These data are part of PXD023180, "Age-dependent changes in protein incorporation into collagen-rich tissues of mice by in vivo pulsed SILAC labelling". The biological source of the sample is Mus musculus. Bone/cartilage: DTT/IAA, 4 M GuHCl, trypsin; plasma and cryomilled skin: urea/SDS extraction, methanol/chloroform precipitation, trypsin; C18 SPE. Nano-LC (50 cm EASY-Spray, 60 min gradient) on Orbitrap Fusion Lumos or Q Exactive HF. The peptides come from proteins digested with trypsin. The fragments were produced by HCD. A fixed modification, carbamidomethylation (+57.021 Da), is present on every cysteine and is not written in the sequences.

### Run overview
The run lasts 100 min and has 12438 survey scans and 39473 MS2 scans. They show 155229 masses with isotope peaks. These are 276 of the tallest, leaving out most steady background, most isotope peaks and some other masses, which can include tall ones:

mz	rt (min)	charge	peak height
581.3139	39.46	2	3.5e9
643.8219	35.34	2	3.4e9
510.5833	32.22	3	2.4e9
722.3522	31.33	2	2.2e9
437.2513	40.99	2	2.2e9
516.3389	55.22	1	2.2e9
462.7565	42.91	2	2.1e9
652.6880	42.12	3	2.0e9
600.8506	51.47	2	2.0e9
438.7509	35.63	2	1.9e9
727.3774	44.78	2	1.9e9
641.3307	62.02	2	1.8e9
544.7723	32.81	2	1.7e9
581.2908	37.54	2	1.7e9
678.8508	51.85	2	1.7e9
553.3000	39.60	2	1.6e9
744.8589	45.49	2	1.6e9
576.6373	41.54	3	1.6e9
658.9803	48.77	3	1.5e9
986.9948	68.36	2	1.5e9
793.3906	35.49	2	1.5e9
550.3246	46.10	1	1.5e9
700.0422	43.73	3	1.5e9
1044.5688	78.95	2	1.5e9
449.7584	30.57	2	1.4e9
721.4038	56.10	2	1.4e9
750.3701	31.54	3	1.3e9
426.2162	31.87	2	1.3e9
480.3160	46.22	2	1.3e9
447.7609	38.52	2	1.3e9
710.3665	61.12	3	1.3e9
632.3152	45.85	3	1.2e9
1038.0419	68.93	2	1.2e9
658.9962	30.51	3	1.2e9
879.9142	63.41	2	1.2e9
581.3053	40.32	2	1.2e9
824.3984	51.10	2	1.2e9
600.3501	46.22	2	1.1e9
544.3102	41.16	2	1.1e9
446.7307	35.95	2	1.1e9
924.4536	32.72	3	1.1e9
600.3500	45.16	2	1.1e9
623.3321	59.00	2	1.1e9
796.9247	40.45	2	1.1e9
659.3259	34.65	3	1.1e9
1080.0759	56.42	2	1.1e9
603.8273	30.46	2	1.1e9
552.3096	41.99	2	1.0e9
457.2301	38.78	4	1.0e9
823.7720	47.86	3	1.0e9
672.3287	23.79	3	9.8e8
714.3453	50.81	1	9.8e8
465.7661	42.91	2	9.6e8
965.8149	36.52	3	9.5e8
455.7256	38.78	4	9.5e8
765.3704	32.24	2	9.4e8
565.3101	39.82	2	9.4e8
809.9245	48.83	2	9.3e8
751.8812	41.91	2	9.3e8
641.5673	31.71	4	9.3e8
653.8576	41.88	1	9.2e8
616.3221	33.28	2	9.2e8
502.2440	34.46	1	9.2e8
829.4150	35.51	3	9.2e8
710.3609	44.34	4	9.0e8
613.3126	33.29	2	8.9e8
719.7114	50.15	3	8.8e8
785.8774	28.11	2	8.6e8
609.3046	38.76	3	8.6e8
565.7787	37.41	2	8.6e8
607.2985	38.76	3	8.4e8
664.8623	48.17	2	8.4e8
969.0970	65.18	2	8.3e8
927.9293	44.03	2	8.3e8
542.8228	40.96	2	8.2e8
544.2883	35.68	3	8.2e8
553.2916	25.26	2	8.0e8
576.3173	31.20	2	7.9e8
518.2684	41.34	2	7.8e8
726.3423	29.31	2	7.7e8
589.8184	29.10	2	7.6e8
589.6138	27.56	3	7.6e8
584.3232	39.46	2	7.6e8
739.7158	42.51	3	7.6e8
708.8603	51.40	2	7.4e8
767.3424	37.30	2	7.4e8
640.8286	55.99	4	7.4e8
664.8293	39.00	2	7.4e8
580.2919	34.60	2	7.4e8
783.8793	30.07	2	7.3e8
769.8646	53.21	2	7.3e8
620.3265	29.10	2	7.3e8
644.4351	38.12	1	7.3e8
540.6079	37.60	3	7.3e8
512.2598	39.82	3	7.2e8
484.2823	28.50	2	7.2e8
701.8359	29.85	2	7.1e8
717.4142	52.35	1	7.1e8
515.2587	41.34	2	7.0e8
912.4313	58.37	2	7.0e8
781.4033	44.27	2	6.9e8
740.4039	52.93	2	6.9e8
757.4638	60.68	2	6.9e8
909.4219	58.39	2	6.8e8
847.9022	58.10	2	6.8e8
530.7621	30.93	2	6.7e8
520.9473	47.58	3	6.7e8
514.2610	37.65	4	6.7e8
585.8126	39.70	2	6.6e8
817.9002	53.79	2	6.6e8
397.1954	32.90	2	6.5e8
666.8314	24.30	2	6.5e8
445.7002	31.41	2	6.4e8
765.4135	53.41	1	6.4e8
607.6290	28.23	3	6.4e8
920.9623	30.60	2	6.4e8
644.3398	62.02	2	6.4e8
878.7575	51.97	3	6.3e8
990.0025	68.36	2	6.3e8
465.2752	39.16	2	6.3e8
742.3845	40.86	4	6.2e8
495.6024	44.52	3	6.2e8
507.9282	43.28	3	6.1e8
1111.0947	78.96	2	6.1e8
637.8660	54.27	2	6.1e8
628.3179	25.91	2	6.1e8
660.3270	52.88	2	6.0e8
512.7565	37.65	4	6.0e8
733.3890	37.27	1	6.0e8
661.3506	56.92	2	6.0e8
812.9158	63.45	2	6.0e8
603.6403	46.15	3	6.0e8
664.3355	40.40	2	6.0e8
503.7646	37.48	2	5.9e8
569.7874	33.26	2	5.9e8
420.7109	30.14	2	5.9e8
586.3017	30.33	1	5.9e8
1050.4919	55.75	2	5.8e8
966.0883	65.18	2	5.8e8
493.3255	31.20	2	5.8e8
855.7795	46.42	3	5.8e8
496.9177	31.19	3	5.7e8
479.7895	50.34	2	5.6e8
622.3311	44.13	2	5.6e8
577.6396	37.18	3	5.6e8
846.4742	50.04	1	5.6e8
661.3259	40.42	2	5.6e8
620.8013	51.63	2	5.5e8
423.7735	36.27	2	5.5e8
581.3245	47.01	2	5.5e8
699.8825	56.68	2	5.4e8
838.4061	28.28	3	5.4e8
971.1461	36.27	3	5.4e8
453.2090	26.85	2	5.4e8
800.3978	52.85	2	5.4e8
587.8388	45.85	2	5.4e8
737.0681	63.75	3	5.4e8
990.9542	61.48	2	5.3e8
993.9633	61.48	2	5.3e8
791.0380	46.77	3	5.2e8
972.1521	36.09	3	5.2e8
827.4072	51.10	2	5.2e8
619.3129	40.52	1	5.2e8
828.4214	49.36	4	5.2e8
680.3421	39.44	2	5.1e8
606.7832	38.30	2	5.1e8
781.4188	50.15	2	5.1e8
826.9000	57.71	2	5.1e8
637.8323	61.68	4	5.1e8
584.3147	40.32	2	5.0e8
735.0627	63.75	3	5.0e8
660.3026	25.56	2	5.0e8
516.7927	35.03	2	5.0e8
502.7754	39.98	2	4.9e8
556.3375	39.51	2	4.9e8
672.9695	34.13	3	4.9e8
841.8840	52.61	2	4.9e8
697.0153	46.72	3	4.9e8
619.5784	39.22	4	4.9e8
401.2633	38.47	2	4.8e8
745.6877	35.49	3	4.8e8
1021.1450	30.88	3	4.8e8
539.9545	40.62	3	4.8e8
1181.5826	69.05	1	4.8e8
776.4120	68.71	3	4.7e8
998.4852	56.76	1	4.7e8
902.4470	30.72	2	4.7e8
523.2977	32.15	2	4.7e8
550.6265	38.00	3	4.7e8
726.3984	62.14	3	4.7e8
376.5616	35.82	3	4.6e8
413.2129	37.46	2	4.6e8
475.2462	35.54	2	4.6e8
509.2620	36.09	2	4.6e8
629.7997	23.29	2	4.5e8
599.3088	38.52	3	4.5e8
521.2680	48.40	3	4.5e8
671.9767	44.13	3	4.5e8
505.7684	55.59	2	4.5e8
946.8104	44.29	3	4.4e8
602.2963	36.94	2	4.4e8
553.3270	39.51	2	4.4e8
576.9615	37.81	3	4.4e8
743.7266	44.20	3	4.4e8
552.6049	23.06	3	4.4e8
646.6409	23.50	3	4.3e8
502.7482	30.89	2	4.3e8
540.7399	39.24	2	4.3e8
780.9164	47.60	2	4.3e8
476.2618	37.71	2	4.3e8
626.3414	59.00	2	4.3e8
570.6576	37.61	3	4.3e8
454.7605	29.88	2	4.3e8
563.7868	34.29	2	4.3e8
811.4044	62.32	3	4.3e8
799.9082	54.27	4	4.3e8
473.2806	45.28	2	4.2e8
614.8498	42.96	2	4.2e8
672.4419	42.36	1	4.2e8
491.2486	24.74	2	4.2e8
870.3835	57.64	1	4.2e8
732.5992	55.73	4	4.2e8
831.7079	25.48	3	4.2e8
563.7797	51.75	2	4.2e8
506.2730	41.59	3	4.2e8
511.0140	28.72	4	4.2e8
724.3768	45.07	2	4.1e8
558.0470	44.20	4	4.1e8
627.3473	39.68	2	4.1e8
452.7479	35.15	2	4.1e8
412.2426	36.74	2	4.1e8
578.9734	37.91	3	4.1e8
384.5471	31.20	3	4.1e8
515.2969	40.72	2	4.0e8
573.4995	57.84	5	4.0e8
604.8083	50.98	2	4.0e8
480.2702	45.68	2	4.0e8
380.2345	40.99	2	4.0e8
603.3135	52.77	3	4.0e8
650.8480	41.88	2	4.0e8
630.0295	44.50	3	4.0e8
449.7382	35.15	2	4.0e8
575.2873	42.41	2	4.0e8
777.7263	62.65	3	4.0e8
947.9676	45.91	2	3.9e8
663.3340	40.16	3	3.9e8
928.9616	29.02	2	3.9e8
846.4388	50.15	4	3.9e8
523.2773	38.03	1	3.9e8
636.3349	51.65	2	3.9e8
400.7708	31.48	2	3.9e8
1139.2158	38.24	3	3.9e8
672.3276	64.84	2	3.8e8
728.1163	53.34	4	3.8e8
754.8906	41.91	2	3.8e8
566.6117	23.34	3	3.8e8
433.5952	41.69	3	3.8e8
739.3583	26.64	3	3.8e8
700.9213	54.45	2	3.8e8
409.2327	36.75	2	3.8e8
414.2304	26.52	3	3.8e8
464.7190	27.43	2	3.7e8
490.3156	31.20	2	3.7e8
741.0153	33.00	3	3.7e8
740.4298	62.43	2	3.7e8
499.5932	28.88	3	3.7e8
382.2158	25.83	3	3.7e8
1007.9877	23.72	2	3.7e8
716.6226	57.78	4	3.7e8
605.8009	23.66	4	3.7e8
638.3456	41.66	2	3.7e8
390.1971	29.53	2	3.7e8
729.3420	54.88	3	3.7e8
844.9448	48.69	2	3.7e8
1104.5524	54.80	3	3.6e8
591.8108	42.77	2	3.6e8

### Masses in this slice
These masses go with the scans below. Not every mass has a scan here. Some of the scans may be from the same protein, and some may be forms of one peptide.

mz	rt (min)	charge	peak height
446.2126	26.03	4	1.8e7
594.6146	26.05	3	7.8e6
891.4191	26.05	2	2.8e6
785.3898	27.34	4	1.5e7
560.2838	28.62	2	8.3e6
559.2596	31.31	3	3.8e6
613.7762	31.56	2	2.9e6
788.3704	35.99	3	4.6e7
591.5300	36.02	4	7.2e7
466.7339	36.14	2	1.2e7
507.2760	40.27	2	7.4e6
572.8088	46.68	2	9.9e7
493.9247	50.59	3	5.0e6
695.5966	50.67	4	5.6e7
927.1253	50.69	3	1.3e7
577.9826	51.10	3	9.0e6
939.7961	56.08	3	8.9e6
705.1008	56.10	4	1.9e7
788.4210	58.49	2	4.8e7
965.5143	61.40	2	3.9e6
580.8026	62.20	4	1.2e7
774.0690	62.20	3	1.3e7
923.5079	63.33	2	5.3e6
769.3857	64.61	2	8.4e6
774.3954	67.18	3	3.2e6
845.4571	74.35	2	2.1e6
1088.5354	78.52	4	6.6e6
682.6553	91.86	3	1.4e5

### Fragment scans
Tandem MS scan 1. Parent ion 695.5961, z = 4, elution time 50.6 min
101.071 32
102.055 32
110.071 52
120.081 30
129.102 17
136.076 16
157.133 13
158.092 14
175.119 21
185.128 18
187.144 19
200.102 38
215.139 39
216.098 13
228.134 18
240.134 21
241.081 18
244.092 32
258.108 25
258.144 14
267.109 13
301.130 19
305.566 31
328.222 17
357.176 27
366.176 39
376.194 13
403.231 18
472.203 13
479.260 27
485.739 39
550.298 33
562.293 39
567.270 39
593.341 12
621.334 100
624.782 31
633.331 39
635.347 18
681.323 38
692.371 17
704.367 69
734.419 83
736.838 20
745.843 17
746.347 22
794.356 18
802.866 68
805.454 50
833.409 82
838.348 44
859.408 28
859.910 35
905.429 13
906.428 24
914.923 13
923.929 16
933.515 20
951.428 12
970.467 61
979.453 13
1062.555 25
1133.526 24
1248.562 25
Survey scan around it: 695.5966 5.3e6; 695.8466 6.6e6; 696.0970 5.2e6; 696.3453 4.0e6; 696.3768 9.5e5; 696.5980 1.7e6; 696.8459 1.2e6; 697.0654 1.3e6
Ions assigned: Imm-Q (101.071); Imm-E (102.055); Imm-H (110.071); Imm-Y (136.076); internal-IA-CO (157.133); y1-NH3 (158.092); y1 (175.119); internal-IA (185.128); internal-AQ (200.102); internal-NE-CO (216.098); internal-LN (228.134); b4++ (240.134); internal-NE (244.092); internal-QE (258.108); internal-ASV (258.144); internal-EH (267.109); internal-YH (301.130); internal-ELN (357.176); b3 (366.176); y3 (376.194); b8++ (403.231); internal-NELD (472.203); b4 (479.260); y9++ (485.739); b5 (550.298); y5 (562.293); y10++ (567.270); a6 (593.341); b6 (621.334); y11++ (624.782); y6 (633.331); y12++ (681.323); y7 (704.367); b7 (734.419); y13-H2O++ (736.838); y13++ (745.843); y13++ isotope (746.347); y14-NH3++ (794.356); y14++ (802.866); b8 (805.454); y8 (833.409); y15++ (859.408); y15++ isotope (859.910); y16-H2O++ (914.923); y16++ (923.929); b9 (933.515); y9 (970.467); y17-NH3++ (979.453); b10 (1062.555); y10 (1133.526); y11 (1248.562)
Interpretation: VEHIAALAQELNELDYHEAASVNSR, almost certain, 99%
Source protein: Alpha-actinin-3 (Actn3, O88990)

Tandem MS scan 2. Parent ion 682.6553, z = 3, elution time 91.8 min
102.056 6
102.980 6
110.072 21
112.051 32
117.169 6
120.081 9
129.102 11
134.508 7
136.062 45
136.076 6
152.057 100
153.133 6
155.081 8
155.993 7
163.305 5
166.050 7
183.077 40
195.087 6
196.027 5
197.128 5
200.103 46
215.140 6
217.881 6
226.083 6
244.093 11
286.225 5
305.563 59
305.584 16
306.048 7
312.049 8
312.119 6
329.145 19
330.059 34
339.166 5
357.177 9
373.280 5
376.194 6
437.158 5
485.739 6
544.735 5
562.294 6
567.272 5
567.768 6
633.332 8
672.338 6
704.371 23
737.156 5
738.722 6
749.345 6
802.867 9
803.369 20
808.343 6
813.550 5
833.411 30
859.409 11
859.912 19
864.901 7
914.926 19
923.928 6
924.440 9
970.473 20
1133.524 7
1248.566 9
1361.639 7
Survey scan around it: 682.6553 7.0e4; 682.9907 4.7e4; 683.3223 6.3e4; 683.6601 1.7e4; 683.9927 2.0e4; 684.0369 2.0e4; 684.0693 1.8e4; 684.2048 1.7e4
Relative to scan 1, this peptide measures about 733.41 Da lighter. The peaks in common include scan 1's y9, y9++, y10, y10++, y11, y14++, y15++ and y16++. Shifted by that mass: scan 1's b9 to 200.103 (b2 here), b10 to 329.145 (b3 here).
Ions assigned: Imm-E (102.056); Imm-H (110.072); Imm-Y (136.076); b2-NH3 (183.077); b2 (200.103); b3-NH3 (312.119); b3 (329.145); internal-ELN-H2O (339.166); internal-ELN (357.177); y3 (376.194); y9++ (485.739); y5 (562.294); y10++ (567.272); y6 (633.332); y7 (704.371); y14++ (802.867); y8 (833.411); y15++ (859.409); y15++ isotope (859.912); y16-H2O++ (914.926); y16++ (923.928); y9 (970.473); y10 (1133.524); y11 (1248.566); y12 (1361.639)
Interpretation: AQELNELDYHEAASVNSR, almost certain, 99%
Source protein: Alpha-actinin-3 (Actn3, O88990)

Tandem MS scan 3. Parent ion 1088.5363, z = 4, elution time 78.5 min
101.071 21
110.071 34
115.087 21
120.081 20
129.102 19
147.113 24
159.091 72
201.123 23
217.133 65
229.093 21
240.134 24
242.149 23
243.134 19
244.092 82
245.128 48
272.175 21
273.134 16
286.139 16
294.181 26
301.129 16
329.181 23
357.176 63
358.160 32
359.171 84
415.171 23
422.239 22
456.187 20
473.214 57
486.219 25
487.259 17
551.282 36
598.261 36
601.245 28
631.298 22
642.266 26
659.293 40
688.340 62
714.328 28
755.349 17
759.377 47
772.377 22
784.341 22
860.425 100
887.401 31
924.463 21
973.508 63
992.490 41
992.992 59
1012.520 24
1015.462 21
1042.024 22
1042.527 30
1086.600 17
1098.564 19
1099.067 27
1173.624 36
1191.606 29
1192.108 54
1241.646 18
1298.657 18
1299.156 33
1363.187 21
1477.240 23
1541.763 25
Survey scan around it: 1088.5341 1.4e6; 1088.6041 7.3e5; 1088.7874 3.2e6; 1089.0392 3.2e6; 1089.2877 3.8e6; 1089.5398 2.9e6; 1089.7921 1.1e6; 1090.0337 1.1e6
Ions assigned: Imm-Q (101.071); Imm-H (110.071); a2 (115.087); Imm-F (120.081); y1-H2O (129.102); y1 (147.113); Imm-W (159.091); b3 (240.134); internal-GAI (242.149); internal-DGA (244.092); internal-LDG (286.139); y2 (294.181); internal-QSL (329.181); internal-DLQ (357.176); internal-IED (358.160); internal-PFN (359.171); internal-NNW (415.171); y3 (422.239); internal-PFNN (473.214); internal-EDLQ (486.219); y8++ (487.259); y4 (551.282); b6-NH3 (598.261); internal-PFNNW (659.293); y5 (688.340); y6 (759.377); internal-PFNNWL (772.377); b7-NH3 (784.341); y7 (860.425); y8 (973.508); y17++ (992.490); y17++ isotope (992.992); y18++ (1042.024); y18++ isotope (1042.527); y9 (1086.600); y19++ (1098.564); y19++ isotope (1099.067); y10 (1173.624); y20++ (1191.606); y20++ isotope (1192.108); y22++ (1298.657); y22++ isotope (1299.156)
Interpretation: AAPFNNWLDGAIEDLQDVWLVHSVEETQSLLTAHEQFK, highly likely, 90%
Source protein: Alpha-actinin-3 (Actn3, O88990)

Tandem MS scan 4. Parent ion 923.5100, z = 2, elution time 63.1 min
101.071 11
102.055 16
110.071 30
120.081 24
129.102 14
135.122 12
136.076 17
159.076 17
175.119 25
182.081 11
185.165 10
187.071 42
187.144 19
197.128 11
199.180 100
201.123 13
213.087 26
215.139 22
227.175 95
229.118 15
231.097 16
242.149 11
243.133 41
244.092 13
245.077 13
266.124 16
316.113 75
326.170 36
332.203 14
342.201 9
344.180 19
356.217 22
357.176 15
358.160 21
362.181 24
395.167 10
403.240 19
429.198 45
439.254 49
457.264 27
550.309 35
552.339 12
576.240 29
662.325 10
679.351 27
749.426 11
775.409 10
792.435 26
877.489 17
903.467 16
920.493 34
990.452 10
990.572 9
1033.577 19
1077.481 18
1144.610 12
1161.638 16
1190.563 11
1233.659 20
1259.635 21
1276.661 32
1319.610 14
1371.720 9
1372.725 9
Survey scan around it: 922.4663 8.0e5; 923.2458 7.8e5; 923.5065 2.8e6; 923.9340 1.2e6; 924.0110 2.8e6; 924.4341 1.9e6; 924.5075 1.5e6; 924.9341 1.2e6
Ions assigned: Imm-Q (101.071); Imm-E (102.055); Imm-F (120.081); y1 (175.119); internal-TI-CO (187.144); internal-TI-H2O (197.128); a2 (199.180); internal-ID-CO (201.123); internal-ET-H2O (213.087); internal-TI (215.139); b2 (227.175); internal-ID (229.118); internal-ET (231.097); internal-QL (242.149); internal-LE (243.133); internal-DQ (244.092); internal-LET-H2O (326.170); y2 (332.203); internal-LET (344.180); b3 (356.217); internal-IDQ (357.176); y3 (403.240); b4-H2O (439.254); b4 (457.264); y4 (550.309); b5-H2O (552.339); y5-NH3 (662.325); y5 (679.351); y6-NH3 (775.409); y6 (792.435); y7-NH3 (903.467); y7 (920.493); y8 (1033.577); y9-NH3 (1144.610); y9 (1161.638); y10-NH3 (1259.635); y10 (1276.661); y11-NH3 (1372.725)
Interpretation: LLETIDQLQLEFAR[Deamidated]R, more likely than not, 65%; LLETIDQLQLEFARR[Deamidated], less likely, 25%
Source protein: Alpha-actinin-3 (Actn3, O88990)

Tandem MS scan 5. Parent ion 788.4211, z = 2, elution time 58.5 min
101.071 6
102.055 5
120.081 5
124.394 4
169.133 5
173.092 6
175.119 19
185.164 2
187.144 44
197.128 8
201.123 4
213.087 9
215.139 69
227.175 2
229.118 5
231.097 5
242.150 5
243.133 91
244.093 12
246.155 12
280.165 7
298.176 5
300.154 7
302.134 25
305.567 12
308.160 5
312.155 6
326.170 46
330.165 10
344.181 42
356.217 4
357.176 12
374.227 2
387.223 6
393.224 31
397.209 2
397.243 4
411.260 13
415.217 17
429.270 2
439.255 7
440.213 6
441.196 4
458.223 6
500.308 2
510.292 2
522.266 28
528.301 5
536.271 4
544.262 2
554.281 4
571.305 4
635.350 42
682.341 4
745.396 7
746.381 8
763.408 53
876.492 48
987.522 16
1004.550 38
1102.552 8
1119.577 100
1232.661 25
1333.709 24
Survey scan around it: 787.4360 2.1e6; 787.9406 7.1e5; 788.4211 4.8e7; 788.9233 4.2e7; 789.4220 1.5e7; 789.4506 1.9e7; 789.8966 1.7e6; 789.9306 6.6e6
Ions assigned: Imm-Q (101.071); Imm-E (102.055); Imm-F (120.081); y1 (175.119); internal-ID-CO (201.123); internal-ET-H2O (213.087); a2 (215.139); internal-ID (229.118); internal-ET (231.097); internal-QL (242.150); b2 (243.133); internal-DQ (244.093); y2 (246.155); internal-TID-H2O (312.155); b3-H2O (326.170); internal-TID (330.165); b3 (344.181); internal-IDQ (357.176); y3 (393.224); b4-H2O (439.255); internal-TIDQ (458.223); y4 (522.266); b5-H2O (554.281); y5 (635.350); b6-H2O (682.341); y6-H2O (745.396); y6-NH3 (746.381); y6 (763.408); y7 (876.492); y8-NH3 (987.522); y8 (1004.550); y9-NH3 (1102.552); y9 (1119.577); y10 (1232.661); y11 (1333.709)
Interpretation: LETIDQLQLEFAR, almost certain, 99%
Source protein: Alpha-actinin-3 (Actn3, O88990)

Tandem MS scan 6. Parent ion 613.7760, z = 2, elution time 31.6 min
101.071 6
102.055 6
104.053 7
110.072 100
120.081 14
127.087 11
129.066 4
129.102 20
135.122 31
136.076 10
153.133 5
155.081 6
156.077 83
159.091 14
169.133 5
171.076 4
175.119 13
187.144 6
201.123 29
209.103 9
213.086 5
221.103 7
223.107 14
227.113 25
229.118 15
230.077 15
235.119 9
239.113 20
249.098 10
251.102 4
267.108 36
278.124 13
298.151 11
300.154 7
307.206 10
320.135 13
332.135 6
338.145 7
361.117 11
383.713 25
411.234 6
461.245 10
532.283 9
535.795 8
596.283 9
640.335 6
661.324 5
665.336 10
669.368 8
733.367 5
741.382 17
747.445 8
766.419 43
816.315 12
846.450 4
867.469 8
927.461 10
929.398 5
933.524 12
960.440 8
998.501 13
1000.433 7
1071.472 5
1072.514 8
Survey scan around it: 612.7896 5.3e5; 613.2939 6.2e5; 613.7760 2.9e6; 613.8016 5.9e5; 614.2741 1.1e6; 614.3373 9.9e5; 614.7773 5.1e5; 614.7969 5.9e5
Ions assigned: Imm-E (102.055); Imm-H (110.072); Imm-F (120.081); y1 (156.077); internal-DL-CO (201.123); y2-H2O (209.103); y2 (227.113); internal-DL (229.118); a2 (239.113); b2-H2O (249.098); b2 (267.108); y3 (298.151); internal-DLA (300.154); b3-H2O (320.135); b3 (338.145); y4 (411.234); b7 (816.315); b8 (929.398); y9 (960.440); b9 (1000.433); b10 (1071.472)
Interpretation: HEAFESDLAAH, almost certain, 99%
Source protein: Alpha-actinin-3 (Actn3, O88990) (or a close relative)

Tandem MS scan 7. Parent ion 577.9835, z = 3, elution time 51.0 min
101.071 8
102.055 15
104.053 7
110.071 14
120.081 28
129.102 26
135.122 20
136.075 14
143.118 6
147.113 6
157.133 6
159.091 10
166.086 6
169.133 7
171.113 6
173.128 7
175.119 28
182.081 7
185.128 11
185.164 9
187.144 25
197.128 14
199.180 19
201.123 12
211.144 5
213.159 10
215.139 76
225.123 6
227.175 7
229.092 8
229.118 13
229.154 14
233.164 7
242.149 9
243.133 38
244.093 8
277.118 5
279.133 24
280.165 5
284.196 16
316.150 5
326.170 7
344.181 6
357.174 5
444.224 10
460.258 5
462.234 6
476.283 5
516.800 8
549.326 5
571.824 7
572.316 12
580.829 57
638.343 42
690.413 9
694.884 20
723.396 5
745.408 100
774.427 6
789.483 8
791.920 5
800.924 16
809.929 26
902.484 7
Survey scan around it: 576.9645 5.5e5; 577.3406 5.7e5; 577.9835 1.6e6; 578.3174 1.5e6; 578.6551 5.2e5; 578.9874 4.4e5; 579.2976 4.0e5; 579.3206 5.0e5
Compared with scan 5, this peptide measures about 156.10 Da heavier. The peaks in common include scan 5's b2, b3 and y1. Shifted by that mass: scan 5's y3 to 549.326 (y4 here).
Ions assigned: Imm-Q (101.071); Imm-E (102.055); Imm-F (120.081); y1 (175.119); internal-ID-CO (201.123); a2 (215.139); b2-H2O (225.123); internal-ID (229.118); internal-QL (242.149); b2 (243.133); internal-DQ (244.093); internal-EF (277.118); b3-H2O (326.170); b3 (344.181); internal-IDQ (357.174); y7++ (460.258); y8++ (516.800); y4 (549.326); y9-H2O++ (571.824); y9++ (580.829); y10++ (638.343); y11++ (694.884); y12++ (745.408); y6-NH3 (774.427); y13-H2O++ (800.924); y13++ (809.929); y7-NH3 (902.484)
Interpretation: LETIDQLQLEFARR, almost certain, 99%
Source protein: Alpha-actinin-3 (Actn3, O88990)

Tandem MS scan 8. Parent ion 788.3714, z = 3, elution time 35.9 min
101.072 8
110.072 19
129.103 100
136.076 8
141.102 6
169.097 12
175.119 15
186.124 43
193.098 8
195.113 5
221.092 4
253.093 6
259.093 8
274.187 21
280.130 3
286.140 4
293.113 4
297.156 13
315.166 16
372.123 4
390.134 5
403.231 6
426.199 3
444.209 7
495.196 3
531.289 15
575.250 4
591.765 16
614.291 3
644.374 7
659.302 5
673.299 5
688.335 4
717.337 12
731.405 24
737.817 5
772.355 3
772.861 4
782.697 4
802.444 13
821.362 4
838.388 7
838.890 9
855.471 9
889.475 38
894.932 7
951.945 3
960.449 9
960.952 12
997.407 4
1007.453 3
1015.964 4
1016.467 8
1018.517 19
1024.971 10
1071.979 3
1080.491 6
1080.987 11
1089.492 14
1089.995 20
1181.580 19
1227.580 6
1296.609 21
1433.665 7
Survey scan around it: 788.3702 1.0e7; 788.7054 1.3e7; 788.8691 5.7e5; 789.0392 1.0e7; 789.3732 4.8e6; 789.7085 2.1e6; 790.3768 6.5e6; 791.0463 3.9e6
Ions assigned: Imm-Q (101.072); Imm-H (110.072); Imm-Y (136.076); b2-NH3 (169.097); y1 (175.119); b2 (186.124); internal-HD (253.093); internal-EE (259.093); y2 (274.187); internal-YE (293.113); b3-H2O (297.156); b3 (315.166); internal-EEM-H2O (372.123); internal-EEM (390.134); y3 (403.231); b4-H2O (426.199); b4 (444.209); internal-NQHD (495.196); y4 (531.289); b5 (575.250); b10++ (591.765); y5 (644.374); b11++ (673.299); b6 (688.335); y12++ (717.337); y6 (731.405); b12++ (737.817); y13-H2O++ (772.355); y13-H2O++ isotope (772.861); prec-NH3+++ (782.697); y7 (802.444); y14++ (838.388); y14++ isotope (838.890); y8 (889.475); y15++ (894.932); y16-NH3++ (951.945); y16++ (960.449); y16++ isotope (960.952); y17-H2O++ (1015.964); y17-NH3++ (1016.467); y9 (1018.517); y17++ (1024.971); y18-H2O++ (1080.491); y18-NH3++ (1080.987); y18++ (1089.492); y18++ isotope (1089.995); y10 (1181.580); y11 (1296.609); y12 (1433.665)
Interpretation: GKEEMLNQHDYESASLQEVR, almost certain, 99%
Source protein: Alpha-actinin-3 (Actn3, O88990)

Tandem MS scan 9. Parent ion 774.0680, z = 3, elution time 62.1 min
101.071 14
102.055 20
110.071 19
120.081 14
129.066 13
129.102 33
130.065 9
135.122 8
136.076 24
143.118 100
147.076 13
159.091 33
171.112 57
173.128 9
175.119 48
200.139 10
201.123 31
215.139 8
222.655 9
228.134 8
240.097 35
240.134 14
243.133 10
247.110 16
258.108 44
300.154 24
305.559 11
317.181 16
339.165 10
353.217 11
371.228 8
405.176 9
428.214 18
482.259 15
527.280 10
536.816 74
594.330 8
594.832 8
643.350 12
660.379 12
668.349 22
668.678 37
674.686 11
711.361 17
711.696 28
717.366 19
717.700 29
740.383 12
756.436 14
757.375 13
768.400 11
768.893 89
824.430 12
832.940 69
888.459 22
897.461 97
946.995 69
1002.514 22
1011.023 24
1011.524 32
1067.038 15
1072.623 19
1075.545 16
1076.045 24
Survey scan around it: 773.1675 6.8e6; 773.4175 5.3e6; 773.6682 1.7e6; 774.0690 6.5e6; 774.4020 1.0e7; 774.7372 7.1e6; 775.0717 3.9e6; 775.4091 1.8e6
Ions assigned: Imm-Q (101.071); Imm-E (102.055); Imm-Y (136.076); a2 (143.118); Imm-W (159.091); b2 (171.112); internal-LS-CO (173.128); y1 (175.119); internal-QV-CO (200.139); internal-LS (201.123); internal-LE-CO (215.139); y3++ (222.655); internal-QV (228.134); internal-EQ-H2O (240.097); internal-LE (243.133); internal-EQ (258.108); b3 (300.154); b4 (428.214); b5 (527.280); y8++ (536.816); y9++ (594.330); y9++ isotope (594.832); y5-NH3 (643.350); y5 (660.379); y17+++ (717.366); y17+++ isotope (717.700); y11++ (740.383); y6-NH3 (756.436); y12++ (768.893); y13++ (832.940); y14-H2O++ (888.459); y14++ (897.461); y15++ (946.995); y16-NH3++ (1002.514); y16++ (1011.023); y16++ isotope (1011.524); y17-NH3++ (1067.038); y8 (1072.623); y17++ (1075.545); y17++ isotope (1076.045)
Interpretation: GLEQVEKGYEDWLLSEIRR, almost certain, 99%
Source protein: Alpha-actinin-3 (Actn3, O88990)

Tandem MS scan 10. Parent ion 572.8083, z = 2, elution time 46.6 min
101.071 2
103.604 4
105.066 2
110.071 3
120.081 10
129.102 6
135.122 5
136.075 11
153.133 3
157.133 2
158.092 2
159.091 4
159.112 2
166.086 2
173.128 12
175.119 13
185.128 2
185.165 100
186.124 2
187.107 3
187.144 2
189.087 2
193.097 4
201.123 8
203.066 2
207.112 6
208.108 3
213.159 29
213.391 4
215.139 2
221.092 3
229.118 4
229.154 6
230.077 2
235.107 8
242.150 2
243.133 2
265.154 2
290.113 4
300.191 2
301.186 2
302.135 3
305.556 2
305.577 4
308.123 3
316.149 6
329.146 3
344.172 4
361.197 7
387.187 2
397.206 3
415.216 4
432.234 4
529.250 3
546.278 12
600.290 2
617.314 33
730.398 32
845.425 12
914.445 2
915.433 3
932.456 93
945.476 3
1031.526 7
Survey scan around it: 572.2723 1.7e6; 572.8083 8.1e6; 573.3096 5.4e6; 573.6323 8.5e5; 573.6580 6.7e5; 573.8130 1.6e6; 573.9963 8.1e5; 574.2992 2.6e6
Ions assigned: internal-IA-CO (157.133); y1-NH3 (158.092); Imm-W (159.091); internal-VS-CO (159.112); y1 (175.119); internal-IA (185.128); a2 (185.165); internal-VS (187.107); internal-DI-CO (201.123); internal-SD (203.066); b2 (213.159); internal-DI (229.118); b3 (300.191); internal-VSD (302.135); internal-SDI (316.149); y2-NH3 (344.172); y2 (361.197); internal-SDIA (387.187); b4-H2O (397.206); b4 (415.216); y3 (432.234); y4-NH3 (529.250); y4 (546.278); y5-NH3 (600.290); y5 (617.314); y6 (730.398); y7 (845.425); y8-H2O (914.445); y8-NH3 (915.433); y8 (932.456); y9 (1031.526)
Interpretation: LVSDIANAWR, almost certain, 99%
Source protein: Alpha-actinin-3 (Actn3, O88990)

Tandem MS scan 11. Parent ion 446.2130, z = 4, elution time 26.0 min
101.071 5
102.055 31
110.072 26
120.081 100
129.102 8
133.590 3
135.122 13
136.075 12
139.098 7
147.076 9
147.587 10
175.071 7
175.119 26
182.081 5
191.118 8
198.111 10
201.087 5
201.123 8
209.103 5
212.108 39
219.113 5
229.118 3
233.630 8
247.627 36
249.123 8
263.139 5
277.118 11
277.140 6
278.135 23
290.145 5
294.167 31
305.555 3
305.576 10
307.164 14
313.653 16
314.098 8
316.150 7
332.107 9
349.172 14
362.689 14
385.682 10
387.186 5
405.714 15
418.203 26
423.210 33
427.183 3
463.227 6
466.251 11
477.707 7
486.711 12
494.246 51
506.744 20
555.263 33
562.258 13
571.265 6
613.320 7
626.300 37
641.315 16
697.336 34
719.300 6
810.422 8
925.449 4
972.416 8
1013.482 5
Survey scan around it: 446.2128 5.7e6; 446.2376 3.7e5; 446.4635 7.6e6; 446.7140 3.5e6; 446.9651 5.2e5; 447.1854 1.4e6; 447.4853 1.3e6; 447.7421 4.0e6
Ions assigned: Imm-Q (101.071); Imm-E (102.055); Imm-H (110.072); Imm-F (120.081); b2++ (147.587); y1 (175.119); internal-AF-CO (191.118); internal-EA (201.087); internal-DL-CO (201.123); internal-AH (209.103); b3++ (212.108); internal-AF (219.113); internal-DL (229.118); b4++ (247.627); internal-FE-CO (249.123); internal-FE (277.118); b2-NH3 (277.140); y4++ (278.135); y2 (290.145); b2 (294.167); y5++ (313.653); internal-ESD-H2O (314.098); internal-SDL (316.150); internal-ESD (332.107); y6++ (349.172); b6++ (385.682); internal-SDLA (387.186); y7++ (405.714); y3 (418.203); b3 (423.210); y8++ (463.227); a4 (466.251); b8-H2O++ (477.707); b8++ (486.711); b4 (494.246); y9++ (506.744); y4 (555.263); y10-H2O++ (562.258); y10++ (571.265); a5 (613.320); y5 (626.300); b5 (641.315); y6 (697.336); y7 (810.422); y8 (925.449); b8 (972.416)
Interpretation: RHEAFESDLAAHQDR, almost certain, 99%
Source protein: Alpha-actinin-3 (Actn3, O88990)

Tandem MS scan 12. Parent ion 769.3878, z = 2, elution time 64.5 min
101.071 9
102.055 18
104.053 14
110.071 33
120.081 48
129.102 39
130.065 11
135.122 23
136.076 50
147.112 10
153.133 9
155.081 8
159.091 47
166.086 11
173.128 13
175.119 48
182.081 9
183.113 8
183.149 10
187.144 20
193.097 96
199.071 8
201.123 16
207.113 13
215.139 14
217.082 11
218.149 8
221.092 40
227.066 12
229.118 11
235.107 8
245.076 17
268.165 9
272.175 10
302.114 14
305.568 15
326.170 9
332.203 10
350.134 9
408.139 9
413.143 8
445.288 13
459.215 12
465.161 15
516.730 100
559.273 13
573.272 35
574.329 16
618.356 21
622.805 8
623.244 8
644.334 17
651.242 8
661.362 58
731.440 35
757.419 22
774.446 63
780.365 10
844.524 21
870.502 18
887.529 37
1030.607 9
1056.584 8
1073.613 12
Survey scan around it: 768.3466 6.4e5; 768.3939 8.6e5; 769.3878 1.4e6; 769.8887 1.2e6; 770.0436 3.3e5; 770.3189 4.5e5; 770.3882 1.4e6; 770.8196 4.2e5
Ions assigned: Imm-E (102.055); Imm-Y (136.076); Imm-W (159.091); internal-LS-CO (173.128); y1 (175.119); internal-LS-H2O (183.113); a2 (193.097); internal-SE-H2O (199.071); internal-LS (201.123); internal-SE (217.082); b2 (221.092); internal-ED-H2O (227.066); internal-ED (245.076); internal-DW (302.114); y2 (332.203); b3 (350.134); internal-YED (408.139); y3 (445.288); b4 (465.161); y4 (574.329); a5 (623.244); y5-NH3 (644.334); b5 (651.242); y5 (661.362); y6-NH3 (757.419); y6 (774.446); y7-NH3 (870.502); y7 (887.529); y8-NH3 (1056.584); y8 (1073.613)
Interpretation: GYEDWLLSEIR[Deamidated]R, highly likely, 90%
Source protein: Alpha-actinin-3 (Actn3, O88990)

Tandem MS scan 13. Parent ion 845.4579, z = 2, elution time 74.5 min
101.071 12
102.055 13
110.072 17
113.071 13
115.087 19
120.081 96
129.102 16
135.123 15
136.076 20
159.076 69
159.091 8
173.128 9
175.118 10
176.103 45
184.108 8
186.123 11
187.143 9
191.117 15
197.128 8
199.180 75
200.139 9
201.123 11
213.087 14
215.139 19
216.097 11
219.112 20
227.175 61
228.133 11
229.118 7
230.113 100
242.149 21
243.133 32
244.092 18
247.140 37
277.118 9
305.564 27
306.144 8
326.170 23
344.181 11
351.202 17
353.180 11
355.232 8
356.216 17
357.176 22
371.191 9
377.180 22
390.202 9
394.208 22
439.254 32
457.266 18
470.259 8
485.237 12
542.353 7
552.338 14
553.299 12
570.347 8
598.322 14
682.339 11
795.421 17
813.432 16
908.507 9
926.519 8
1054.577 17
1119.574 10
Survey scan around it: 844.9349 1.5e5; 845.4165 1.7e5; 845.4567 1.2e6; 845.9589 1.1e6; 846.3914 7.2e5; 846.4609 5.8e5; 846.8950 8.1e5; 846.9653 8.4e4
Ions assigned: Imm-Q (101.071); Imm-E (102.055); Imm-F (120.081); y1-NH3 (159.076); y1 (176.103); internal-TI-CO (187.143); internal-FA-CO (191.117); internal-TI-H2O (197.128); a2 (199.180); internal-ID-CO (201.123); internal-TI (215.139); internal-DQ-CO (216.097); internal-FA (219.112); b2 (227.175); internal-ID (229.118); y2-NH3 (230.113); internal-QL (242.149); internal-LE (243.133); internal-DQ (244.092); y2 (247.140); internal-EF (277.118); internal-LET-H2O (326.170); internal-LET (344.181); internal-QLE-H2O (353.180); internal-LQL (355.232); b3 (356.216); internal-IDQ (357.176); internal-QLE (371.191); y3-NH3 (377.180); internal-LEF (390.202); y3 (394.208); b4-H2O (439.254); b4 (457.266); internal-IDQL (470.259); internal-DQLQ (485.237); a5 (542.353); b5-H2O (552.338); b5 (570.347); b7-H2O (795.421); b7 (813.432); b8-H2O (908.507); b8 (926.519); b9 (1054.577)
Interpretation: LLETIDQLQLEFAR[Deamidated], highly likely, 90%
Source protein: Alpha-actinin-3 (Actn3, O88990)

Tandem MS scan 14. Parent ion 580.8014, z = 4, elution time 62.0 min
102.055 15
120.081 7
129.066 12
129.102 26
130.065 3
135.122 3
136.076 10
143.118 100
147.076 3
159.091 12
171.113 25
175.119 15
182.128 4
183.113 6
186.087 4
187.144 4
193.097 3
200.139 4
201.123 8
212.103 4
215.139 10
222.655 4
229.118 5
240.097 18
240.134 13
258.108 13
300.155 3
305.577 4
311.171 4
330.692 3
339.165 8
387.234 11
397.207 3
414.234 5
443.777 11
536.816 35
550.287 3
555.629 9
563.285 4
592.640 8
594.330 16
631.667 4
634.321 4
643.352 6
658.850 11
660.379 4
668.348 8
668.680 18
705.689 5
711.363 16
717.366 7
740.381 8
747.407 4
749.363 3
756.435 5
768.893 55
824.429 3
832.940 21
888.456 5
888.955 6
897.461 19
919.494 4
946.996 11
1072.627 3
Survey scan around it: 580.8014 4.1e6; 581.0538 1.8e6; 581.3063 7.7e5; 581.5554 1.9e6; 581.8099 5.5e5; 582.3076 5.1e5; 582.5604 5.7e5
Same neutral mass as scan 9, in a different charge state and at about the same time. Recurring here: scan 9's y8++, y9++, y11++, y12++, y13++, y14++, y15++ and y17+++.
Ions assigned: Imm-E (102.055); Imm-Y (136.076); a2 (143.118); Imm-W (159.091); b2 (171.113); y1 (175.119); internal-LS-H2O (183.113); internal-LS (201.123); y3++ (222.655); internal-VE (229.118); internal-EQ-H2O (240.097); internal-EQ (258.108); b3 (300.155); y5++ (330.692); y6++ (387.234); internal-VEKG (414.234); y7++ (443.777); y8++ (536.816); y13+++ (555.629); y9++ (594.330); y15+++ (631.667); y5-NH3 (643.352); y10++ (658.850); y5 (660.379); y17+++ (717.366); y11++ (740.381); y6-NH3 (756.435); y12++ (768.893); y13++ (832.940); y14-H2O++ (888.456); y14-NH3++ (888.955); y14++ (897.461); y15++ (946.996); y8 (1072.627)
Interpretation: GLEQVEKGYEDWLLSEIRR, almost certain, 99%
Source protein: Alpha-actinin-3 (Actn3, O88990)

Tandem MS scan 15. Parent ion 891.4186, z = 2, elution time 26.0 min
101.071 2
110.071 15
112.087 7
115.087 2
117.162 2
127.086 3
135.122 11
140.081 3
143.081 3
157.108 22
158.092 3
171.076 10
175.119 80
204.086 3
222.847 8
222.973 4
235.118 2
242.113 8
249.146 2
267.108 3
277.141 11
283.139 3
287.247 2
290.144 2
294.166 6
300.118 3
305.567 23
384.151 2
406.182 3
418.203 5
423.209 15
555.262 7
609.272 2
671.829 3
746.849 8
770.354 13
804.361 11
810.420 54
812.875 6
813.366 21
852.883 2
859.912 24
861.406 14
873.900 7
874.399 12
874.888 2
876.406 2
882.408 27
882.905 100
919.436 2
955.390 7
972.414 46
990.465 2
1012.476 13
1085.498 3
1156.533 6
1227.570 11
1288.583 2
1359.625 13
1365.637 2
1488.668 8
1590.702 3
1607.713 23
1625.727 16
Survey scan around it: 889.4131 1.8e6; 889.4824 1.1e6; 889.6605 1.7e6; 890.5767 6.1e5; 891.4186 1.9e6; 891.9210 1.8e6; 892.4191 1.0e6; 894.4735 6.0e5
Same neutral mass as scan 11, at another charge and at about the same time. Shared peaks include that scan's b2, b3, b8, y1, y2, y3, y4 and y7.
Ions assigned: Imm-Q (101.071); Imm-H (110.071); Imm-R-NH3 (112.087); internal-AA-CO (115.087); internal-AA (143.081); y1-H2O (157.108); y1-NH3 (158.092); y1 (175.119); internal-HE (267.108); b2-NH3 (277.141); y2 (290.144); b2 (294.166); b3-NH3 (406.182); y3 (418.203); b3 (423.209); y4 (555.262); y5-NH3 (609.272); b13++ (746.849); b6 (770.354); b14++ (804.361); y7 (810.420); y14++ (813.366); prec-H2O++ (882.408); prec-NH3++ (882.905); b8-NH3 (955.390); b8 (972.414); y9 (1012.476); b9 (1085.498); b10 (1156.533); b11 (1227.570); y11 (1288.583); y12 (1359.625); y13 (1488.668); b14-NH3 (1590.702); b14 (1607.713); y14 (1625.727)
Interpretation: RHEAFESDLAAHQDR, almost certain, 99%
Source protein: Alpha-actinin-3 (Actn3, O88990)

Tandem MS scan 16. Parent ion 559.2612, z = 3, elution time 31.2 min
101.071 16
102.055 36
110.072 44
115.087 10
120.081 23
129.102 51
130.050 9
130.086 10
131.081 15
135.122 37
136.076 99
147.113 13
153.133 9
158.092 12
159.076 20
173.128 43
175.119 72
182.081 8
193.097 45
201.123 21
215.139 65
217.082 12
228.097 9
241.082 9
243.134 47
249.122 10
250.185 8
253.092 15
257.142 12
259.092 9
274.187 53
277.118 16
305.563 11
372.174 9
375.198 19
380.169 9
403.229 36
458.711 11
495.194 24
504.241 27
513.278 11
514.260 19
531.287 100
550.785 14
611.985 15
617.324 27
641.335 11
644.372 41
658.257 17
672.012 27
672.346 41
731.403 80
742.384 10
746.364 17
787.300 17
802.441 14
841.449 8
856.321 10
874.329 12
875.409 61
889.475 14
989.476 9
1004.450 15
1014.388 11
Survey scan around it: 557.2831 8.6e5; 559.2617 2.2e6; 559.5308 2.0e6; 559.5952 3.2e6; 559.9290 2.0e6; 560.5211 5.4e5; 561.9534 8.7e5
Compared with scan 8, the neutral mass is about 687.33 Da lighter. The peaks in common include scan 8's y1, y2, y3, y4, y5, y6, y7 and y8.
Ions assigned: Imm-Q (101.071); Imm-E (102.055); Imm-H (110.072); internal-SA-CO (131.081); Imm-Y (136.076); y1-NH3 (158.092); internal-SA (159.076); internal-SL-CO (173.128); y1 (175.119); internal-SL (201.123); internal-ES (217.082); internal-HD (253.092); y4-H2O++ (257.142); y2 (274.187); b3 (380.169); y3 (403.229); b4 (495.194); y4-H2O (513.278); y4-NH3 (514.260); y4 (531.287); y5 (644.372); b5 (658.257); y6 (731.403); b6 (787.300); y7 (802.441); b7-H2O (856.321); b7 (874.329); y8 (889.475); b9-H2O (1014.388)
Interpretation: NQHDYESASLQEVR, almost certain, 99%
Source protein: Alpha-actinin-3 (Actn3, O88990)

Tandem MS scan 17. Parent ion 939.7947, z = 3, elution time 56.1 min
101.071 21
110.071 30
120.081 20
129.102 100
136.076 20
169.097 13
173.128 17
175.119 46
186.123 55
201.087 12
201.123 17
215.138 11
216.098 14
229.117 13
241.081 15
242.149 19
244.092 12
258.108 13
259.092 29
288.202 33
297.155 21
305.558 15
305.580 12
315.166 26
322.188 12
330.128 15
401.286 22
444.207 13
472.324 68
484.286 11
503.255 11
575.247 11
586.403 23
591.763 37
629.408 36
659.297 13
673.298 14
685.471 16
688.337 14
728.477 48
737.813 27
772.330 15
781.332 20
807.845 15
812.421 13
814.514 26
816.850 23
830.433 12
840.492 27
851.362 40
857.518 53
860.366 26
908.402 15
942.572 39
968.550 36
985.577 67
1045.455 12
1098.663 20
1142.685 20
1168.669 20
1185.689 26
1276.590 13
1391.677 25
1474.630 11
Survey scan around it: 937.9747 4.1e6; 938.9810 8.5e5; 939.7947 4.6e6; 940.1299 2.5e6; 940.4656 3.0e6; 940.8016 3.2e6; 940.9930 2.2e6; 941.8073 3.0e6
Relative to scan 8, this peptide measures about 454.27 Da heavier. Shared peaks include scan 8's b3, b4, b5, b6, b10++, b11++, b12++ and y1. Moved by the same mass: scan 8's y3 to 857.518 (y7 here), y4 to 985.577 (y8 here), y5 to 1098.663 (y9 here), y6 to 1185.689 (y10 here).
Ions assigned: Imm-Q (101.071); Imm-H (110.071); Imm-Y (136.076); b2-NH3 (169.097); internal-SL-CO (173.128); y1 (175.119); b2 (186.123); internal-SL (201.123); internal-EV (229.117); internal-EE-H2O (241.081); internal-LQ (242.149); internal-QE (258.108); internal-EE (259.092); y2 (288.202); b3-H2O (297.155); b3 (315.166); y3 (401.286); b4 (444.207); y4 (472.324); y8-H2O++ (484.286); b5 (575.247); b10++ (591.763); y5 (629.408); b11++ (673.298); b6 (688.337); y6 (728.477); b12++ (737.813); b13-H2O++ (772.330); b13++ (781.332); b14-H2O++ (807.845); b14++ (816.850); y7-NH3 (840.492); b15-H2O++ (851.362); y7 (857.518); b15++ (860.366); b16-NH3++ (908.402); y8-NH3 (968.550); y8 (985.577); b18++ (1045.455); y9 (1098.663); y10-NH3 (1168.669); y10 (1185.689); b12 (1474.630)
Interpretation: GKEEMLNQHDYESASLQEVR[Deamidated]ALLR, highly likely, 90%
Source protein: Alpha-actinin-3 (Actn3, O88990)

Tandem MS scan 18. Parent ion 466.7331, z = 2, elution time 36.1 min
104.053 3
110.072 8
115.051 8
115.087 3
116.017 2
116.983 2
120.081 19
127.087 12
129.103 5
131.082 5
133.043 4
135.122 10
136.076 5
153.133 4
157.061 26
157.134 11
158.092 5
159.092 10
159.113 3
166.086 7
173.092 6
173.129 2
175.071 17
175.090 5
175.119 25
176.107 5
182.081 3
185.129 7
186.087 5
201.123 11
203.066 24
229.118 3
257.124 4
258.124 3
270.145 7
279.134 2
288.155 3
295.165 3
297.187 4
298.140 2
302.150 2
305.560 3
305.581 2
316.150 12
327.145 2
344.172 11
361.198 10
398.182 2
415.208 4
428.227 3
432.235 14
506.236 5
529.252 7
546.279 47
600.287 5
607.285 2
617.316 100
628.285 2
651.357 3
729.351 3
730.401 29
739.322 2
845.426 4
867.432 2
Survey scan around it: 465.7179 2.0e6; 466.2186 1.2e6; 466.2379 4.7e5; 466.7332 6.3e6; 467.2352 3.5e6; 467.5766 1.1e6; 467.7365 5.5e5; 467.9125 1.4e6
Relative to scan 10, the neutral mass is about 212.15 Da lighter. Recurring here: that scan's y1, y2, y3, y4, y5, y6 and y7. Moved by the same mass: that scan's b4 to 203.066 (b2 here).
Ions assigned: internal-IA-CO (157.134); y1-NH3 (158.092); Imm-W (159.092); a2 (175.071); y1 (175.119); internal-IA (185.129); internal-AN (186.087); internal-DI-CO (201.123); b2 (203.066); internal-DI (229.118); internal-ANA (257.124); internal-AW (258.124); a3 (288.155); b3-H2O (298.140); b3 (316.150); y2-NH3 (344.172); y2 (361.198); y3-NH3 (415.208); y3 (432.235); y4-NH3 (529.252); y4 (546.279); y5-NH3 (600.287); y5 (617.316); y6 (730.401); y7 (845.426)
Interpretation: SDIANAWR, almost certain, 99%
Source protein: Alpha-actinin-3 (Actn3, O88990)

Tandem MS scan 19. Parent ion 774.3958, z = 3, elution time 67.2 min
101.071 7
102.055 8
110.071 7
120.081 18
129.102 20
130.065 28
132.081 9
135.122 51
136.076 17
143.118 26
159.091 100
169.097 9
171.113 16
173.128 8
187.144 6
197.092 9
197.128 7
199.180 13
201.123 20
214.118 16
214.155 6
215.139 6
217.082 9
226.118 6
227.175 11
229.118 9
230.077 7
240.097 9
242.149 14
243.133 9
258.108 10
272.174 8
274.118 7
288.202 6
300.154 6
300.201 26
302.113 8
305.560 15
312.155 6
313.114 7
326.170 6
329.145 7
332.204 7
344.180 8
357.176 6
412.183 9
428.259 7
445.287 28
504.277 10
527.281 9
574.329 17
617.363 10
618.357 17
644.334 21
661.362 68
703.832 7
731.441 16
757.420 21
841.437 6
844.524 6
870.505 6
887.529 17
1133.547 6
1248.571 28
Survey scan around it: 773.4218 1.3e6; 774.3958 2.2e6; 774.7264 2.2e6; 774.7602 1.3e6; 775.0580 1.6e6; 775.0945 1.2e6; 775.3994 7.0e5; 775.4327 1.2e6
Compared with scan 9, this peptide measures about 0.98 Da heavier. Shared peaks include scan 9's b2, b3 and b5. Shifted by that mass: scan 9's y5 to 661.362.
Ions assigned: Imm-Q (101.071); Imm-E (102.055); Imm-Y (136.076); a2 (143.118); Imm-W (159.091); b2 (171.113); internal-LS-CO (173.128); internal-LL-CO (199.180); internal-LS (201.123); internal-LE-CO (215.139); internal-SE (217.082); internal-LL (227.175); internal-VE (229.118); internal-EQ-H2O (240.097); internal-LE (243.133); internal-EQ (258.108); internal-DW-CO (274.118); b3 (300.154); internal-DW (302.113); y2 (332.204); internal-EQV (357.176); y3-NH3 (428.259); y3 (445.287); b5 (527.281); y4 (574.329); y5-NH3 (644.334); y5 (661.362); y6-NH3 (757.420); b8 (841.437); y7-NH3 (870.505); y7 (887.529); b10 (1133.547); b11 (1248.571)
Interpretation: GLEQVEKGYEDWLLSEIRR[Deamidated], more likely than not, 65%; GLEQVEKGYEDWLLSEIR[Deamidated]R, less likely, 25%
Source protein: Alpha-actinin-3 (Actn3, O88990)

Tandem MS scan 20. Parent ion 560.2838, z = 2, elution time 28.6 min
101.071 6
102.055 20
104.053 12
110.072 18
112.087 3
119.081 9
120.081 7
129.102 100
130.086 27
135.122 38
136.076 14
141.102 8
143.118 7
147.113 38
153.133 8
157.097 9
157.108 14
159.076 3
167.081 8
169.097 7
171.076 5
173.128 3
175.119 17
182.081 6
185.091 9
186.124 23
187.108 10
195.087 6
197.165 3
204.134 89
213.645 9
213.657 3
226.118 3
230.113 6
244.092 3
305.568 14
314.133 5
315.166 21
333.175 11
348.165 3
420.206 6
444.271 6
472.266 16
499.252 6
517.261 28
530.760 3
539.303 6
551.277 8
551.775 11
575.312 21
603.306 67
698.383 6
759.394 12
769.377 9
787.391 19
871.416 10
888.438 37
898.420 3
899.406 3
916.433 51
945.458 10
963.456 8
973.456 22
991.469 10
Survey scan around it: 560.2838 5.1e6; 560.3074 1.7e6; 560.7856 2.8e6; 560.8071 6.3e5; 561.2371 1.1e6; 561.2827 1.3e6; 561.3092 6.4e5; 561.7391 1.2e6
Ions assigned: Imm-E (102.055); Imm-M (104.053); Imm-R-NH3 (112.087); Imm-F (120.081); y1-H2O (129.102); y1-NH3 (130.086); internal-PA-CO (141.102); y1 (147.113); internal-PS-CO (157.097); internal-PS-H2O (167.081); internal-PA (169.097); internal-PS (185.091); y2-H2O (186.124); y2-NH3 (187.108); y2 (204.134); internal-PSE (314.133); y3-H2O (315.166); y3 (333.175); y4 (420.206); a4 (444.271); b4 (472.266); y5-H2O (499.252); y5 (517.261); prec-H2O++ (551.277); prec-NH3++ (551.775); a5 (575.312); b5 (603.306); a7 (759.394); b7-H2O (769.377); b7 (787.391); a8 (888.438); b8-H2O (898.420); b8-NH3 (899.406); b8 (916.433); y9-H2O (945.458); y9 (963.456); b9 (973.456)
Interpretation: RPAFMPSEGK, almost certain, 99%
Source protein: Alpha-actinin-3 (Actn3, O88990) (or a close relative)

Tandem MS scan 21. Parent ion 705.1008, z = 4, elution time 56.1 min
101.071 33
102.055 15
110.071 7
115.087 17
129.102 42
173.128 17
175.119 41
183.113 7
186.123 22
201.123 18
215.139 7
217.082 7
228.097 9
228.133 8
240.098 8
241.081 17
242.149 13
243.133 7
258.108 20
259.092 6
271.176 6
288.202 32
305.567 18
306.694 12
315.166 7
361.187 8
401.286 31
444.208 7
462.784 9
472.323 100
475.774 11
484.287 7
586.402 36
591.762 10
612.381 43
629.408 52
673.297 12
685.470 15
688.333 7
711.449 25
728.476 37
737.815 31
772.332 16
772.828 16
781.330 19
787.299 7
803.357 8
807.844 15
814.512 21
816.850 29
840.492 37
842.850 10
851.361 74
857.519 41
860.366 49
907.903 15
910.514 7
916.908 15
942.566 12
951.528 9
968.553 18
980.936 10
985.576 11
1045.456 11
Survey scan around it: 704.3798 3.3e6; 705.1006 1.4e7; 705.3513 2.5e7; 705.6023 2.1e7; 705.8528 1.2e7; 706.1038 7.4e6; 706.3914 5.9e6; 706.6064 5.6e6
Same neutral mass as scan 17, at another charge and at about the same time. Recurring here: scan 17's y1, y2, y3, y4, y5, y6, y7 and y8.
Ions assigned: Imm-Q (101.071); Imm-E (102.055); Imm-H (110.071); internal-SL-CO (173.128); y1 (175.119); internal-SL-H2O (183.113); b2 (186.123); internal-SL (201.123); internal-ES (217.082); internal-LN (228.133); internal-QE-H2O (240.098); internal-EE-H2O (241.081); internal-LQ (242.149); internal-QE (258.108); internal-EE (259.092); y2-NH3 (271.176); y2 (288.202); y5-NH3++ (306.694); b3 (315.166); y3 (401.286); b4 (444.208); y4 (472.323); y8-H2O++ (484.287); b10++ (591.762); y5-NH3 (612.381); y5 (629.408); b11++ (673.297); b6 (688.333); y6-NH3 (711.449); y6 (728.476); b12++ (737.815); b13-H2O++ (772.332); b13-H2O++ isotope (772.828); b13++ (781.330); b14-H2O++ (807.844); b14++ (816.850); y7-NH3 (840.492); b15-H2O++ (851.361); y7 (857.519); b15++ (860.366); b16-H2O++ (907.903); b16++ (916.908); y8-NH3 (968.553); b17++ (980.936); y8 (985.576); b18++ (1045.456)
Interpretation: GKEEMLNQHDYESASLQEVR[Deamidated]ALLR, highly likely, 90%
Source protein: Alpha-actinin-3 (Actn3, O88990)

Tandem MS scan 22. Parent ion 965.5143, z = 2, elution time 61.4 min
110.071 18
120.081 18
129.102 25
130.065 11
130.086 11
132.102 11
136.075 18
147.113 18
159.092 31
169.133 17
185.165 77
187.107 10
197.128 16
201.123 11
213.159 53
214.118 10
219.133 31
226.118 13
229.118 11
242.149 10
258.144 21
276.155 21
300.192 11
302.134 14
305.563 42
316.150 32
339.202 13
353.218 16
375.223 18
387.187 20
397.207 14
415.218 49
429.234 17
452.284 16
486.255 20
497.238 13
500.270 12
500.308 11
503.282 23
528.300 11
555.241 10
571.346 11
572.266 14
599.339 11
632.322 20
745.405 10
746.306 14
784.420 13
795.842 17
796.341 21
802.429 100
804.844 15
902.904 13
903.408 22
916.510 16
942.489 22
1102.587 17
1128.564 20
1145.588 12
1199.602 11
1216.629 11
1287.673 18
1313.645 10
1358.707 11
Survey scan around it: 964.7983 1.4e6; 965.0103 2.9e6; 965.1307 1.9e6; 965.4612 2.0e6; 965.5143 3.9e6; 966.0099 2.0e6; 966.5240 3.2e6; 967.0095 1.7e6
Ions assigned: y1-H2O (129.102); y1-NH3 (130.086); y1 (147.113); Imm-W (159.092); a2 (185.165); b2 (213.159); y2-H2O (258.144); y2 (276.155); b3 (300.192); internal-VSD (302.134); internal-SDI (316.150); y3 (375.223); internal-SDIA (387.187); b4-H2O (397.207); b4 (415.218); y4-H2O (486.255); a5 (500.308); b5 (528.300); a6 (571.346); b6 (599.339); b8 (784.420); y8-NH3 (942.489); y9-NH3 (1128.564); y9 (1145.588); y10-NH3 (1199.602); y10 (1216.629); y11-NH3 (1313.645)
Interpretation: LVSDIANAWRGLEQ[Deamidated]VEK picked at isotope +1, highly likely, 90%
Source protein: Alpha-actinin-3 (Actn3, O88990)

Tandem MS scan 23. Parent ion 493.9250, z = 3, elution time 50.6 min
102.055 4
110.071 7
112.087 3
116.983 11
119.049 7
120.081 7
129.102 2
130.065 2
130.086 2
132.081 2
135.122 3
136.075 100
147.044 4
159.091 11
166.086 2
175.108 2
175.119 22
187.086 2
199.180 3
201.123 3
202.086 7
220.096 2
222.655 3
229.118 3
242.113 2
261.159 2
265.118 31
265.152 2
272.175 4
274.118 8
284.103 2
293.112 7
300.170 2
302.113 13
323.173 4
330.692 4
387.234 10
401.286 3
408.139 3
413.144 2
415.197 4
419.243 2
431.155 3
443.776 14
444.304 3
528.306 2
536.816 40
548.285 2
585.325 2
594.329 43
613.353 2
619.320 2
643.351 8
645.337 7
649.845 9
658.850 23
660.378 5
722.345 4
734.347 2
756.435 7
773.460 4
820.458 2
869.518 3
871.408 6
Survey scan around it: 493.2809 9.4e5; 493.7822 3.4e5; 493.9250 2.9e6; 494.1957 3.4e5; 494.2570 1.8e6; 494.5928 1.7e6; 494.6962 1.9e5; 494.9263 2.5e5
Relative to scan 14, this peptide measures about 840.42 Da lighter. Recurring here: that scan's y3++, y5, y5++, y6++, y7++, y8++, y9++ and y10++.
Ions assigned: Imm-E (102.055); Imm-R-NH3 (112.087); Imm-Y (136.075); Imm-W (159.091); y1 (175.119); internal-LS (201.123); y3++ (222.655); a2 (265.118); internal-WL-CO (272.175); internal-DW-CO (274.118); b2 (293.112); internal-WL (300.170); internal-DW (302.113); y5++ (330.692); y6++ (387.234); b3 (408.139); internal-EDW-H2O (413.144); internal-DWL (415.197); internal-EDW (431.155); y7++ (443.776); y3 (444.304); y8-NH3++ (528.306); y8++ (536.816); y9-H2O++ (585.325); y9++ (594.329); y5-NH3 (643.351); y10-H2O++ (649.845); y10++ (658.850); y5 (660.378); y6-NH3 (756.435); y6 (773.460); y7-NH3 (869.518)
Interpretation: YEDWLLSEIRR, almost certain, 99%
Source protein: Alpha-actinin-3 (Actn3, O88990)

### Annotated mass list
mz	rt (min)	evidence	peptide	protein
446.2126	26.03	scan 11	RHEAFESDLAAHQDR	Actn3
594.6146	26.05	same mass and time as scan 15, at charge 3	RHEAFESDLAAHQDR	Actn3
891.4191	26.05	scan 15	RHEAFESDLAAHQDR	Actn3
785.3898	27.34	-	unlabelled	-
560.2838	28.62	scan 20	RPAFMPSEGK	Actn3 (or a close relative)
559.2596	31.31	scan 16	NQHDYESASLQEVR	Actn3
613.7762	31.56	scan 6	HEAFESDLAAH	Actn3 (or a close relative)
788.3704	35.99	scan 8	GKEEMLNQHDYESASLQEVR	Actn3
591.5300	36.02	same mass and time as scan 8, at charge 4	GKEEMLNQHDYESASLQEVR	Actn3
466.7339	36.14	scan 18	SDIANAWR	Actn3
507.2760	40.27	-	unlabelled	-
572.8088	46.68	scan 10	LVSDIANAWR	Actn3
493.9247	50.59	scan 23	YEDWLLSEIRR	Actn3
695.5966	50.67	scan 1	VEHIAALAQELNELDYHEAASVNSR	Actn3
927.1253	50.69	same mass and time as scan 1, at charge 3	VEHIAALAQELNELDYHEAASVNSR	Actn3
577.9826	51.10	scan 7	LETIDQLQLEFARR	Actn3
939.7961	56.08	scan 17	GKEEMLNQHDYESASLQEVR[Deamidated]ALLR	Actn3
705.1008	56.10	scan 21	GKEEMLNQHDYESASLQEVR[Deamidated]ALLR	Actn3
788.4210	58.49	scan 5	LETIDQLQLEFAR	Actn3
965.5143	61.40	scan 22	LVSDIANAWRGLEQ[Deamidated]VEK picked at isotope +1	Actn3
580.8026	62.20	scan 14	GLEQVEKGYEDWLLSEIRR	Actn3
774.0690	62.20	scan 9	GLEQVEKGYEDWLLSEIRR	Actn3
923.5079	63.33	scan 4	LLETIDQLQLEFAR[Deamidated]R (site uncertain)	Actn3
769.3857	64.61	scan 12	GYEDWLLSEIR[Deamidated]R	Actn3
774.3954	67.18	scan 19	GLEQVEKGYEDWLLSEIRR[Deamidated] (site uncertain)	Actn3
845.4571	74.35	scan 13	LLETIDQLQLEFAR[Deamidated]	Actn3
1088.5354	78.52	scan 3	AAPFNNWLDGAIEDLQDVWLVHSVEETQSLLTAHEQFK	Actn3
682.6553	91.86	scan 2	AQELNELDYHEAASVNSR	Actn3

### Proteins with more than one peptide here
- Scans 1, 2, 3, 4, 5, 6, 7, 8, 9, 10, 11, 12, 13, 14, 15, 16, 17, 18, 19, 20, 21, 22 and 23: 19 peptides of Alpha-actinin-3 (Actn3, O88990). These scans cover residues 363-401, 425-488 and 516-568 of its 900 residues. 2 of the peptides could also come from a close relative.